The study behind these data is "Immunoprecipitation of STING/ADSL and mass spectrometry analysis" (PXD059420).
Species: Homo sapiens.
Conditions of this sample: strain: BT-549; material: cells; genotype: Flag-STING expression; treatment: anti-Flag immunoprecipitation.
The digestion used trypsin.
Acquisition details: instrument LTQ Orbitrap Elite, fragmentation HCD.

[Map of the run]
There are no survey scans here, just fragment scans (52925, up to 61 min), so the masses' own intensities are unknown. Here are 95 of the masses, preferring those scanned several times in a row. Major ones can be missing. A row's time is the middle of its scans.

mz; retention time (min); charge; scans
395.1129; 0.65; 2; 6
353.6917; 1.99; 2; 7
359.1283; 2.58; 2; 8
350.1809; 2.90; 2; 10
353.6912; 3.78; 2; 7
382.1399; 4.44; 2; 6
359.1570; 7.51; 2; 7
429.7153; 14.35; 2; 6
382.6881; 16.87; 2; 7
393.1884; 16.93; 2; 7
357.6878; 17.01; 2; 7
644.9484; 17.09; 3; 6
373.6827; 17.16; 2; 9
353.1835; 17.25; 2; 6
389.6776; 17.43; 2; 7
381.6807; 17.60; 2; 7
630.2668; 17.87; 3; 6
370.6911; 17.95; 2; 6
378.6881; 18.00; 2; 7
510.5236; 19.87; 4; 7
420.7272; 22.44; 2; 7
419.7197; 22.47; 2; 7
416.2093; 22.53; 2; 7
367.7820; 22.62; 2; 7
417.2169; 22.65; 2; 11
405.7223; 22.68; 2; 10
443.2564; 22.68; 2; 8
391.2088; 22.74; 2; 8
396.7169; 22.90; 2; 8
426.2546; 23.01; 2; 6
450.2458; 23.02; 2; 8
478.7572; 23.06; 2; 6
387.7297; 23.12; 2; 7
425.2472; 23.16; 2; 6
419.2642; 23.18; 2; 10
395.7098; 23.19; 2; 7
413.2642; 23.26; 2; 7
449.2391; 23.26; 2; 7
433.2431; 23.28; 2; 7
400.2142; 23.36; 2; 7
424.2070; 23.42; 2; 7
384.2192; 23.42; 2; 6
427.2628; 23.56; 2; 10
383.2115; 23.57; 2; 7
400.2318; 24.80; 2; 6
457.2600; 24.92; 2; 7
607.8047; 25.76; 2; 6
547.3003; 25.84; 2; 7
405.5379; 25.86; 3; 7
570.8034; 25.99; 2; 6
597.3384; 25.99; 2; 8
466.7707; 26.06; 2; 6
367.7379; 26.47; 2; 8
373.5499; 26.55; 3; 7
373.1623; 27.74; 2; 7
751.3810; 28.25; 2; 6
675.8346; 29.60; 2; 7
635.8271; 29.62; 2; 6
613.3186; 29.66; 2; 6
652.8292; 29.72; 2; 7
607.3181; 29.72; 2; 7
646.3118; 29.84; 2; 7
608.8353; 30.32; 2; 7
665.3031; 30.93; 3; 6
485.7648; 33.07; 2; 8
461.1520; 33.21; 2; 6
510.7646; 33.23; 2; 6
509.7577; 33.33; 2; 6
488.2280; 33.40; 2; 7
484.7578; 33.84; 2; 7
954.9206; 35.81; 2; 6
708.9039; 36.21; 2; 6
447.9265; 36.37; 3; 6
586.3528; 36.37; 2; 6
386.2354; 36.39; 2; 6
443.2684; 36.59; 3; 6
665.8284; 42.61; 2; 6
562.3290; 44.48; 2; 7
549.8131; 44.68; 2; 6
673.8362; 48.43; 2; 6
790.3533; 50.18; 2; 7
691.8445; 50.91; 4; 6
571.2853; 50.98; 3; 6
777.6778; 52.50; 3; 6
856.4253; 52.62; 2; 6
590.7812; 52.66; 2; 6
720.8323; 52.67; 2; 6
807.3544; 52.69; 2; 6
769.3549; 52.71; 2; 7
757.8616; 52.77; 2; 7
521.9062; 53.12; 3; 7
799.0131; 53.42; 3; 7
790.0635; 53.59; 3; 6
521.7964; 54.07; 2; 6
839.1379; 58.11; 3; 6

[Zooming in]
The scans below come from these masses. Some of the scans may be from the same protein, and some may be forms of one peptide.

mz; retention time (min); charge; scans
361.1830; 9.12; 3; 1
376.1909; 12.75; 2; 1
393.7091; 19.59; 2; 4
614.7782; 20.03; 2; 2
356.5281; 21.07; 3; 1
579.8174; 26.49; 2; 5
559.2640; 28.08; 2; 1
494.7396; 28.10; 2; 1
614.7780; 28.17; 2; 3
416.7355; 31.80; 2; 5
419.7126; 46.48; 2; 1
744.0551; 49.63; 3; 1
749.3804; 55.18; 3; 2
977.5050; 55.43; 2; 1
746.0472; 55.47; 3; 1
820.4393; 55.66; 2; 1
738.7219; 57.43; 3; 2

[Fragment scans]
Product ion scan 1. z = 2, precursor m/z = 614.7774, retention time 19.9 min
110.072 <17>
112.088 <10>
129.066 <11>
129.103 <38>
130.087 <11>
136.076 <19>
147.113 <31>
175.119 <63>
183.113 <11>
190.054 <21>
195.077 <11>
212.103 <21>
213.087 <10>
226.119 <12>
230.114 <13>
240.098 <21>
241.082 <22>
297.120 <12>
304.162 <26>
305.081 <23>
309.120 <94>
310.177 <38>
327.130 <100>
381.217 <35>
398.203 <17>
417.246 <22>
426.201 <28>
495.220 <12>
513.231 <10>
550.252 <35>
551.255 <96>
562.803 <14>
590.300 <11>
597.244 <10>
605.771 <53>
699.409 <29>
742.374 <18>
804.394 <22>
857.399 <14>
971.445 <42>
Peak labels:
y1	175.119
y2	304.162
y3	417.246
y6	742.374
y7	857.399
y9	971.445
b2-H2O	240.098
b2-NH3	241.082
b3-H2O	297.120
a2	230.114
p-H2O²⁺	605.771
imm. R-NH3	112.088
Ranked matches:
#1 QEGGDN[-17.0265]DLIER, probability 70%
#2 another sequence or form, probability 30%
Protein: Adenylosuccinate lyase (ADSL, P30566), if the peptide is right

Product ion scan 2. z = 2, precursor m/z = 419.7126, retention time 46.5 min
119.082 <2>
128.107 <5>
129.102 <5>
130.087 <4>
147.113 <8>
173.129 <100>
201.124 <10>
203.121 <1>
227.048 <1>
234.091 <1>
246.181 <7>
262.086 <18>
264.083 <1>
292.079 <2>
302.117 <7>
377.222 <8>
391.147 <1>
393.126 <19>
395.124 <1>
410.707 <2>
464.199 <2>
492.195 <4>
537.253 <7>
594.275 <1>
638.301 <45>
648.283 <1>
Peak labels:
y1	147.113
y2	246.181
y3	377.222
y4	537.253
y5	638.301
b2	201.124
y1-H2O	129.102
y1-NH3	130.087
a2	173.129
p-H2O²⁺	410.707
TC[+57.0215]-CO internal	234.091
TC[+57.0215] internal	262.086
C[+57.0215]M-CO internal	264.083
C[+57.0215]M internal	292.079
C[+57.0215]MV internal	391.147
TC[+57.0215]M internal	393.126
TC[+57.0215]MV internal	492.195
Ranked matches:
#1 SITC[+57.0215]MVK, probability 99%

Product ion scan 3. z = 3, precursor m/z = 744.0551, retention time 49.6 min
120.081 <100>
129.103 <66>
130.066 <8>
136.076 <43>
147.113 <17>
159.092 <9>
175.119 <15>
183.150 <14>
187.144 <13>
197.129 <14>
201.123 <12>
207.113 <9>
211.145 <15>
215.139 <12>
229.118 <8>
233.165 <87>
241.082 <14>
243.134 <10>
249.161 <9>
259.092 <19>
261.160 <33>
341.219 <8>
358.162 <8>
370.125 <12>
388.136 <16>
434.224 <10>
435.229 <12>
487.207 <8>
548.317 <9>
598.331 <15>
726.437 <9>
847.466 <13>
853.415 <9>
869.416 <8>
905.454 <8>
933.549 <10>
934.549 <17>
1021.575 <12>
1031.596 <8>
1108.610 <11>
Peak labels: none
Ranked matches: none found

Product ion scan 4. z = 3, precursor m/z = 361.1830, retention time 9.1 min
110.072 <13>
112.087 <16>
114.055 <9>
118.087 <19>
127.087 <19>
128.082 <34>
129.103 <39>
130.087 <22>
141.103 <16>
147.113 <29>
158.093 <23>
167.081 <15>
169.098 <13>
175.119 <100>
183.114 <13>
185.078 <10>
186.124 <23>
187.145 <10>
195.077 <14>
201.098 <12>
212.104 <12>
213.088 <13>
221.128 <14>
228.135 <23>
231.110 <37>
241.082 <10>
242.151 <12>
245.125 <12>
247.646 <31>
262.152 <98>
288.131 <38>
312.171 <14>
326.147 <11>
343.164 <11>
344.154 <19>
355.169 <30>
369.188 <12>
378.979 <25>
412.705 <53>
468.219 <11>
Peak labels: none
Ranked matches: unassigned

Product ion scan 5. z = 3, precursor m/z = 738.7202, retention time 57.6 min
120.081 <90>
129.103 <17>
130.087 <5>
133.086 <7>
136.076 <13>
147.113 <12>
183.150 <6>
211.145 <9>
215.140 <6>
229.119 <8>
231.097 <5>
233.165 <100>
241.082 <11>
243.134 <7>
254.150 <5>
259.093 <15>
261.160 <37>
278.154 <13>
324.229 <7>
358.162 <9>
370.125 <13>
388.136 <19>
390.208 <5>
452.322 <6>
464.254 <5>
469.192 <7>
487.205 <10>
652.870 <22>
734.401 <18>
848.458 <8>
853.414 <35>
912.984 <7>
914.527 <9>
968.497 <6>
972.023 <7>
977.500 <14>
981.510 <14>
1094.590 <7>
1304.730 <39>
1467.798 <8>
Peak labels:
y1	147.113
y2	278.154
y4	464.254
y7	853.414
y8	981.510
y9	1094.590
y11	1304.730
y11²⁺	652.870
y12	1467.798
y12²⁺	734.401
y14²⁺	848.458
y15²⁺	912.984
y16²⁺	977.500
b2	261.160
y1-H2O	129.103
y1-NH3	130.087
y16-H2O²⁺	968.497
a2	233.165
PL-CO internal	183.150
PL internal	211.145
LE-CO internal	215.140
EV internal	229.119
EE-CO internal	231.097
EE-H2O internal	241.082
LE internal	243.134
EE internal	259.093
PLL internal	324.229
EEV internal	358.162
EEE-H2O internal	370.125
EEE internal	388.136
PLLK internal	452.322
EEEV internal	487.205
imm. F	120.081
imm. Y	136.076
Ranked matches:
#1 FLEEEVYPLLKPYESVMK, probability 99%
Protein: Adenylosuccinate lyase (ADSL, P30566)

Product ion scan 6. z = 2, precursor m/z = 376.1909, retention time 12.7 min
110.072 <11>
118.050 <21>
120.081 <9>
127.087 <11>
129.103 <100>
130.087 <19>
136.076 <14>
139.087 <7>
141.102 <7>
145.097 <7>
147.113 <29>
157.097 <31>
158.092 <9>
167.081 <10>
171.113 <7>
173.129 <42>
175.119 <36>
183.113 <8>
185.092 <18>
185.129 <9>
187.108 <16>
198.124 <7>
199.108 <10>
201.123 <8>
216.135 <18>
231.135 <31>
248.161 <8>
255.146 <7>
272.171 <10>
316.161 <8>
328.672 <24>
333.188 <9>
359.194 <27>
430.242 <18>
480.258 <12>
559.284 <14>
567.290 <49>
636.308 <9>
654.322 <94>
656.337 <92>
Peak labels:
y1	175.119
y3	333.188
y4	480.258
y5	567.290
y6	654.322
b2	185.092
y1-NH3	158.092
y3-NH3	316.161
y6-H2O	636.308
b2-H2O	167.081
a2	157.097
imm. F	120.081
Ranked matches:
#1 PSSFTGR, probability 99%
Protein: Adenylosuccinate lyase (ADSL, P30566)

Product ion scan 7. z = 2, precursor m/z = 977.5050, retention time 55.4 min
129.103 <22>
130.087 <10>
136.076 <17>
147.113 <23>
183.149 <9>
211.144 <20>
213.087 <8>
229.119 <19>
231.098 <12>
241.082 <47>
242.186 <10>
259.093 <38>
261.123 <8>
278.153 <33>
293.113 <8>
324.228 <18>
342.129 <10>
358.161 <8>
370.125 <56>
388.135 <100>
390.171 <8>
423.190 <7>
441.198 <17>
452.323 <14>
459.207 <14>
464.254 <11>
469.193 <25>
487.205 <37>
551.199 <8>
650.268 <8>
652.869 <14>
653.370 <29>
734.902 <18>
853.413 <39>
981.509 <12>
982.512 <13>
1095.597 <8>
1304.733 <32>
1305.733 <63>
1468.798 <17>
Compared with scan 5, this peptide measures about 260.14 Da lighter. Recurring here: scan 5's y1, y2, y4, y7, y8, y11 and y11²⁺.
Peak labels:
y1	147.113
y2	278.153
y4	464.254
y7	853.413
y8	981.509
y11	1304.733
y11²⁺	652.869
b2	259.093
b3	388.135
b4	487.205
b5	650.268
y1-H2O	129.103
y1-NH3	130.087
b2-H2O	241.082
b3-H2O	370.125
b4-H2O	469.193
a2	231.098
a4	459.207
PL-CO internal	183.149
PL internal	211.144
EV internal	229.119
LK internal	242.186
YP internal	261.123
YE internal	293.113
PLL internal	324.228
EEV internal	358.161
PLLK internal	452.323
imm. Y	136.076
y8 M+1	982.512
Ranked matches:
#1 EEEVYPLLKPYESVMK, probability 99%
Protein: Adenylosuccinate lyase (ADSL, P30566)

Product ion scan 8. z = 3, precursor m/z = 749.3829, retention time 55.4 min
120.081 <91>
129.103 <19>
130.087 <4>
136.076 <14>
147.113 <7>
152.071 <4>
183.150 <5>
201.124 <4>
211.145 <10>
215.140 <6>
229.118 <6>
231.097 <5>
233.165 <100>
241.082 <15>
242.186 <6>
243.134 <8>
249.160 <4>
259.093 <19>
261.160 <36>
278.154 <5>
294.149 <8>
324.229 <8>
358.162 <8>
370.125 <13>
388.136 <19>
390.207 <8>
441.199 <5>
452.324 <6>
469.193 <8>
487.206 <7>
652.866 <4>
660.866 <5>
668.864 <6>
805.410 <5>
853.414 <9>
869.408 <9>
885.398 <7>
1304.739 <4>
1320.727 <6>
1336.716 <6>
Peak labels:
y1	147.113
y2	294.149
y7	869.408
y11	1336.716
y11²⁺	668.864
b2	261.160
b3	390.207
y1-H2O	129.103
y1-NH3	130.087
y7-CH4SO	805.410
a2	233.165
EV-CO internal	201.124
LE-CO internal	215.140
EV internal	229.118
EE-CO internal	231.097
EE-H2O internal	241.082
LK internal	242.186
LE internal	243.134
EE internal	259.093
EEV internal	358.162
EEE-H2O internal	370.125
EEE internal	388.136
LLKP internal	452.324
EEEV internal	487.206
imm. F	120.081
imm. Y	136.076
Ranked matches:
#1 FLEEEVYP[+15.9949]LLKPYESVM[+15.9949]K, probability 20%
#2 FLEEEVYPLLKP[+15.9949]YESVM[+15.9949]K, probability 10%
#3 FLEEEVYP[+15.9949]LLKP[+15.9949]YESVMK, probability 5%
#4 another sequence or form, probability 65%
Same sequence; the site is what is uncertain.
Protein: Adenylosuccinate lyase (ADSL, P30566), if the peptide is right

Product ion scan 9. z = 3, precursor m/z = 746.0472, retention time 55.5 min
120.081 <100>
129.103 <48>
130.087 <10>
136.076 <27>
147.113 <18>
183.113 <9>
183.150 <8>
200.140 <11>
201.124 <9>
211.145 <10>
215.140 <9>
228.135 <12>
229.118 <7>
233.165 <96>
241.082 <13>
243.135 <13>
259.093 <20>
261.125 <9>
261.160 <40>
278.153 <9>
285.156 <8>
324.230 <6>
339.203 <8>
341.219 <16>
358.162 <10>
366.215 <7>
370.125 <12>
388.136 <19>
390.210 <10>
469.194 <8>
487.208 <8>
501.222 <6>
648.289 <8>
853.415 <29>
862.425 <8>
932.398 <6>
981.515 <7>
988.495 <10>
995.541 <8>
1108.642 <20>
Peak labels:
y1	147.113
y2	278.153
y7	853.415
y8	981.515
y16²⁺	988.495
b2	261.160
b7	932.398
y1-H2O	129.103
y1-NH3	130.087
y2-NH3	261.125
a2	233.165
PL-CO internal	183.150
PL internal	211.145
LE-CO internal	215.140
EE-H2O internal	241.082
LE internal	243.135
EE internal	259.093
PLL internal	324.230
imm. F	120.081
imm. Y	136.076
Ranked matches:
#1 FLEEEVYPLLKPYESVMK, carrying a sodium ion in place of a proton (+21.982 Da) at an undetermined site, probability 40%
#2 another sequence or form, probability 60%
Protein: Adenylosuccinate lyase (ADSL, P30566), if the peptide is right

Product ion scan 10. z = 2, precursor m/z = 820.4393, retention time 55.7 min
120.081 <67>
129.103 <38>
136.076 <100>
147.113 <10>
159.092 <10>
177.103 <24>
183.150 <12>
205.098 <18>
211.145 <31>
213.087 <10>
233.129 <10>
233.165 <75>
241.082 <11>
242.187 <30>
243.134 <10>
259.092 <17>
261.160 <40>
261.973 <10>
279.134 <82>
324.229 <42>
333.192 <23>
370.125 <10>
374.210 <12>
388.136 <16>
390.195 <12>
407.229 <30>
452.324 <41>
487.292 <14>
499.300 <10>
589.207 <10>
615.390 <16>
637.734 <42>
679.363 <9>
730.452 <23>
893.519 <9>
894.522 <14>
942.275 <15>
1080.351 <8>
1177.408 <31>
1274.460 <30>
Compared with scan 5, the neutral mass is about 574.27 Da lighter. Shared peaks include that scan's b2. Shifted by that mass: that scan's y7 to 279.134 (y2 here), y8 to 407.229 (y3 here), y11 to 730.452 (y6 here), y12 to 893.519 (y7 here).
Peak labels:
y2	279.134
y3	407.229
y6	730.452
y7	893.519
b2	261.160
a2	233.165
PL-CO internal	183.150
PL internal	211.145
EE-H2O internal	241.082
LK internal	242.187
LE internal	243.134
EE internal	259.092
PLL internal	324.229
EEE-H2O internal	370.125
YPL internal	374.210
EEE internal	388.136
PLLK internal	452.324
YPLL internal	487.292
imm. F	120.081
imm. Y	136.076
Ranked matches:
#1 FLEEEVYPLLKPY, probability 99%
Protein: Adenylosuccinate lyase (ADSL, P30566)

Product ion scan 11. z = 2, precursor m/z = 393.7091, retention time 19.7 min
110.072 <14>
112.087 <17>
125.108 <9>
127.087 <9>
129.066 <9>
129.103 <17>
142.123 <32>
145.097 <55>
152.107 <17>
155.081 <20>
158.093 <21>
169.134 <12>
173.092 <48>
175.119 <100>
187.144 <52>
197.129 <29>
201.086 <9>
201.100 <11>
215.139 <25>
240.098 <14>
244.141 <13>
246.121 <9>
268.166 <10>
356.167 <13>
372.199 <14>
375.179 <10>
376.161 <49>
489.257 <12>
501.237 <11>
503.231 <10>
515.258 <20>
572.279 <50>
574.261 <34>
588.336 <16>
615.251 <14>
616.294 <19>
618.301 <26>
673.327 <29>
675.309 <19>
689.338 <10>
Peak labels: none
Ranked matches: unassigned

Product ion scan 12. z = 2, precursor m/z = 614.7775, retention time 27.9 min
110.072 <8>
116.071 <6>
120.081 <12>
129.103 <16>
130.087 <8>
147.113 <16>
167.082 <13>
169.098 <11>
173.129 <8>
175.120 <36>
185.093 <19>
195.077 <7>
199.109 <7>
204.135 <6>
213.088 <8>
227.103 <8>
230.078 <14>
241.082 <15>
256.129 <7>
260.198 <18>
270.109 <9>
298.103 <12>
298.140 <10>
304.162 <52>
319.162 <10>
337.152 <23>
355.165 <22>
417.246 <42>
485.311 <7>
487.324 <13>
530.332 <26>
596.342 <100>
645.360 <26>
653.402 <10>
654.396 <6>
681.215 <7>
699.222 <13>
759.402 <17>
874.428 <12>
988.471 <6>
Peak labels:
y1	175.120
y2	304.162
y3	417.246
y4	530.332
y5	645.360
y6	759.402
y7	874.428
y9	988.471
b2	241.082
b3	298.103
b7	699.222
b7-H2O	681.215
a2	213.088
a3	270.109
DN internal	230.078
Ranked matches:
#1 [-17.0265]-QEGGDNDLIER, probability 99%
Protein: Adenylosuccinate lyase (ADSL, P30566)

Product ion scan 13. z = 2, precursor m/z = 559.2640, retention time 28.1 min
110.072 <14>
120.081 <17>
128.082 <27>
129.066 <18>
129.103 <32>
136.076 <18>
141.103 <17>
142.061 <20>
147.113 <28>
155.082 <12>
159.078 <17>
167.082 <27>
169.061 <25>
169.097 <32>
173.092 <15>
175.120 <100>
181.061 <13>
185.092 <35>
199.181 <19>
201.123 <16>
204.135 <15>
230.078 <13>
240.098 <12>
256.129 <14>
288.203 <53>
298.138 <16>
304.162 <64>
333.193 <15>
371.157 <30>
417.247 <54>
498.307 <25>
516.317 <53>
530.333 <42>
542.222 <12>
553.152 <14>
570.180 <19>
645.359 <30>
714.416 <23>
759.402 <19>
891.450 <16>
Compared with scan 12, this peptide measures about 111.03 Da lighter. Shared peaks include scan 12's y1, y2, y3, y4, y5 and y6.
Peak labels:
y1	175.120
y2	304.162
y3	417.247
y4	530.333
y5	645.359
y6	759.402
b2-H2O	169.061
b6-H2O	570.180
a2	159.078
GGD internal	230.078
Ranked matches:
#1 EGGDNDLIER, probability 99%
Protein: Adenylosuccinate lyase (ADSL, P30566)

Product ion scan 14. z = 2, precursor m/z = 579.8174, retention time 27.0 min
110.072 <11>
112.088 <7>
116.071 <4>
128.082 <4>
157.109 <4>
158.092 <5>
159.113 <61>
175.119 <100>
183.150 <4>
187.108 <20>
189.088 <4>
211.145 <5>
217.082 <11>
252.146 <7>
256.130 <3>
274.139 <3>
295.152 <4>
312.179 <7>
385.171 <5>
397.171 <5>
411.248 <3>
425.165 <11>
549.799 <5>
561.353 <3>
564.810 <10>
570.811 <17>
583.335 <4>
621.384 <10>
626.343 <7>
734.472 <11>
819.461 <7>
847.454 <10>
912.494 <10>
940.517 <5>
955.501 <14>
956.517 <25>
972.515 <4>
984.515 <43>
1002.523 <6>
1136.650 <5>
Peak labels:
y1	175.119
y2	312.179
y3	411.248
y5	621.384
y6	734.472
b2	187.108
b3	274.139
b4	425.165
b8	847.454
b9	984.515
y1-H2O	157.109
y1-NH3	158.092
y2-NH3	295.152
y8-NH3	955.501
b3-H2O	256.130
a2	159.113
a4	397.171
a8	819.461
a9	956.517
p-H2O²⁺	570.811
LP-CO internal	183.150
LP internal	211.145
imm. H	110.072
imm. R-NH3	112.088
Ranked matches:
#1 SVSELPIVHR with a sodium ion in place of a proton (+21.982 Da) (unlocalised), probability 90%

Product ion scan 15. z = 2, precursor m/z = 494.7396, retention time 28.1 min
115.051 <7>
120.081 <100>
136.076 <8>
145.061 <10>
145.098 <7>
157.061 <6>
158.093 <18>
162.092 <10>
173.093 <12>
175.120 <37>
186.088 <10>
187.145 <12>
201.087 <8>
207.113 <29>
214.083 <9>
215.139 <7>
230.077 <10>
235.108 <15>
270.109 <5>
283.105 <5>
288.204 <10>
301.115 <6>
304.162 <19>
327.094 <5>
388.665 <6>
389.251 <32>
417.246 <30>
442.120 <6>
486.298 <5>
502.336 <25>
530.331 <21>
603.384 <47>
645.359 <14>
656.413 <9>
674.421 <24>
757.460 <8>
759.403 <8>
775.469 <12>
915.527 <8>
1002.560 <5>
Against scan 13, the neutral mass is about 129.05 Da lighter. Recurring here: that scan's y1, y2, y3, y4, y5 and y6.
Peak labels:
y1	175.120
y2	304.162
y3	417.246
y4	530.331
y5	645.359
y6	759.403
b2	115.051
b3	230.077
y1-NH3	158.093
b4-NH3	327.094
b5-NH3	442.120
Ranked matches:
#1 GGDNDLIER, probability 99%
Protein: Adenylosuccinate lyase (ADSL, P30566)

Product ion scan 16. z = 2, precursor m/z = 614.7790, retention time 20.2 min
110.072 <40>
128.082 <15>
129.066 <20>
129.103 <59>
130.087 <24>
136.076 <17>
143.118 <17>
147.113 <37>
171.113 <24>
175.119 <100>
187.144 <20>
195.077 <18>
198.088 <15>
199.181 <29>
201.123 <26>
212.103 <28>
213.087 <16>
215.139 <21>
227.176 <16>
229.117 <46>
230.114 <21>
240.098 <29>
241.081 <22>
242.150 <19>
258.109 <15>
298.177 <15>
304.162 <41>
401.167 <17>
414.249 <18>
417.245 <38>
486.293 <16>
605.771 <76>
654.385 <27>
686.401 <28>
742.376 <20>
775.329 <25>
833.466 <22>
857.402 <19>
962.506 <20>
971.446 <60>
The same precursor as scan 12, but 8 min earlier. A modification may sit on another residue here, which would move the fragments between the two sites. Recurring here: that scan's y1, y2 and y3.
Peak labels:
y1	175.119
y2	304.162
y3	417.245
y6	742.376
y7	857.402
y9	971.446
b2	258.109
b2-H2O	240.098
b2-NH3	241.081
a2	230.114
p-H2O²⁺	605.771
Ranked matches:
#1 QEGGDN[-17.0265]DLIER, probability 70%
#2 another sequence or form, probability 30%
Protein: Adenylosuccinate lyase (ADSL, P30566), if the peptide is right

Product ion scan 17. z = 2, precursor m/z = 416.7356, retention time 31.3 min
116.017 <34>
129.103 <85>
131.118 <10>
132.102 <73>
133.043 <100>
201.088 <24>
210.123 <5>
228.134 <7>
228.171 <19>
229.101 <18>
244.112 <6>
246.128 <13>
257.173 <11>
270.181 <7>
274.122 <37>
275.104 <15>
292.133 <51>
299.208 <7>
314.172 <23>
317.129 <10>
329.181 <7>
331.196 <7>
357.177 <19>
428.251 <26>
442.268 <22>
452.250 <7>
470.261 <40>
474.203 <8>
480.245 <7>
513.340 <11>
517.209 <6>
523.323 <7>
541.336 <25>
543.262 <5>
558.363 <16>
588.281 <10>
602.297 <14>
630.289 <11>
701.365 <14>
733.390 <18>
Peak labels:
y1	132.102
y2	292.133
y6	733.390
b2	228.171
b3	299.208
b4	428.251
b5	541.336
b6	701.365
y2-H2O	274.122
b5-H2O	523.323
a5	513.340
AEL internal	314.172
KAE internal	329.181
KAEL internal	442.268
AELC[+57.0215] internal	474.203
imm. C(cam)	133.043
Ranked matches:
#1 VKAELC[+57.0215]L, probability 99%
Protein: Adenylosuccinate lyase (ADSL, P30566)

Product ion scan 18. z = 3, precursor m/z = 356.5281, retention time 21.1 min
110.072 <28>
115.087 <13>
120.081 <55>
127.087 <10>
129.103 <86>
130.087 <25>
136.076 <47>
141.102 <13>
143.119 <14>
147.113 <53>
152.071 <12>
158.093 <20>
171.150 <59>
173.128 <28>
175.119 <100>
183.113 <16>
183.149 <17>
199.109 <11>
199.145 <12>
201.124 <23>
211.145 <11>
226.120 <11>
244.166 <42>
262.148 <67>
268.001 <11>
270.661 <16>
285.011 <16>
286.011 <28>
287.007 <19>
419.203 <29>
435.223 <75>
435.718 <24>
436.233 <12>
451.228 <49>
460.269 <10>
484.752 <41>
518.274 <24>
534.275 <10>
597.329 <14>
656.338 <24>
Peak labels:
y1	175.119
y3	451.228
y3²⁺	226.120
y6²⁺	435.223
y7²⁺	484.752
b2	199.145
y1-NH3	158.093
a2	171.150
FRD internal	419.203
VFRD internal	518.274
imm. F	120.081
imm. Y	136.076
Ranked matches:
#1 VVFRDP[+15.9949]YR, probability 55%
#2 another sequence or form, probability 45%
Protein: Large ribosomal subunit protein uL2 (RPL8, P62917), if the peptide is right

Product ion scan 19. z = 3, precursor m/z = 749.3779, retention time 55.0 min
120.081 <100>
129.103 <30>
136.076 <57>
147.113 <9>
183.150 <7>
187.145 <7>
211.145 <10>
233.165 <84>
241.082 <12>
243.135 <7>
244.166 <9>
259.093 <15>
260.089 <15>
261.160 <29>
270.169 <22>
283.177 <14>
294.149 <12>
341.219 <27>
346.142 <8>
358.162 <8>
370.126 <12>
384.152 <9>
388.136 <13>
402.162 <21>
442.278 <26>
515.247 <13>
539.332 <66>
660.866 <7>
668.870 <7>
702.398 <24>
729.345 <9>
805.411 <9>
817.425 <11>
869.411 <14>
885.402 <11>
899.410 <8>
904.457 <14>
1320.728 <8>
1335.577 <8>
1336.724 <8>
Peak labels:
y1	147.113
y2	294.149
y7	869.411
y11	1336.724
y11²⁺	668.870
b2	261.160
y1-H2O	129.103
y7-CH4SO	805.411
b6-H2O	729.345
a2	233.165
EE-H2O internal	241.082
LE internal	243.135
EE internal	259.093
EEV internal	358.162
EEE-H2O internal	370.126
EEE internal	388.136
imm. F	120.081
imm. Y	136.076
Ranked matches:
#1 FLEEEVYP[+15.9949]LLKPYESVM[+15.9949]K, probability 30%
#2 FLEEEVYPLLKP[+15.9949]YESVM[+15.9949]K, probability 5%
#3 another sequence or form, probability 65%
Same sequence; the site is what is uncertain.
Protein: Adenylosuccinate lyase (ADSL, P30566), if the peptide is right

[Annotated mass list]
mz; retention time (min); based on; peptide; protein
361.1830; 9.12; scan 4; unknown; -
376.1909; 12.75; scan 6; PSSFTGR; ADSL
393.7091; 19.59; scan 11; unknown; -
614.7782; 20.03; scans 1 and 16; QEGGDN[-17.0265]DLIER (uncertain); ADSL, if the peptide is right
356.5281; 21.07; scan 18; VVFRDP[+15.9949]YR (uncertain); RPL8, if the peptide is right
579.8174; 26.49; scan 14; SVSELPIVHR with a sodium ion in place of a proton (+21.982 Da) (unlocalised); -
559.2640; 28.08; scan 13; EGGDNDLIER; ADSL
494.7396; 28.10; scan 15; GGDNDLIER; ADSL
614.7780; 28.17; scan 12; [-17.0265]-QEGGDNDLIER; ADSL
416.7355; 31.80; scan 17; VKAELC[+57.0215]L; ADSL
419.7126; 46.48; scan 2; SITC[+57.0215]MVK; -
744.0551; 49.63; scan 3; unknown; -
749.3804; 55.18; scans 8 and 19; FLEEEVYP[+15.9949]LLKPYESVM[+15.9949]K (only a guess); ADSL, if the peptide is right
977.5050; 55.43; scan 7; EEEVYPLLKPYESVMK; ADSL
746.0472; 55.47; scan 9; FLEEEVYPLLKPYESVMK, carrying a sodium ion in place of a proton (+21.982 Da) at an undetermined site (only a guess); ADSL, if the peptide is right
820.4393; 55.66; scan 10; FLEEEVYPLLKPY; ADSL
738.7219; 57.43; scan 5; FLEEEVYPLLKPYESVMK; ADSL

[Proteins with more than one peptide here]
- Scans 5, 6, 7, 10, 12, 13, 15 and 17: 8 peptides of Adenylosuccinate lyase (ADSL, P30566). These scans cover residues 416-426, 446-452 and 460-484 of its 484 residues. Scans 1, 8, 9, 16 and 19 may belong here too.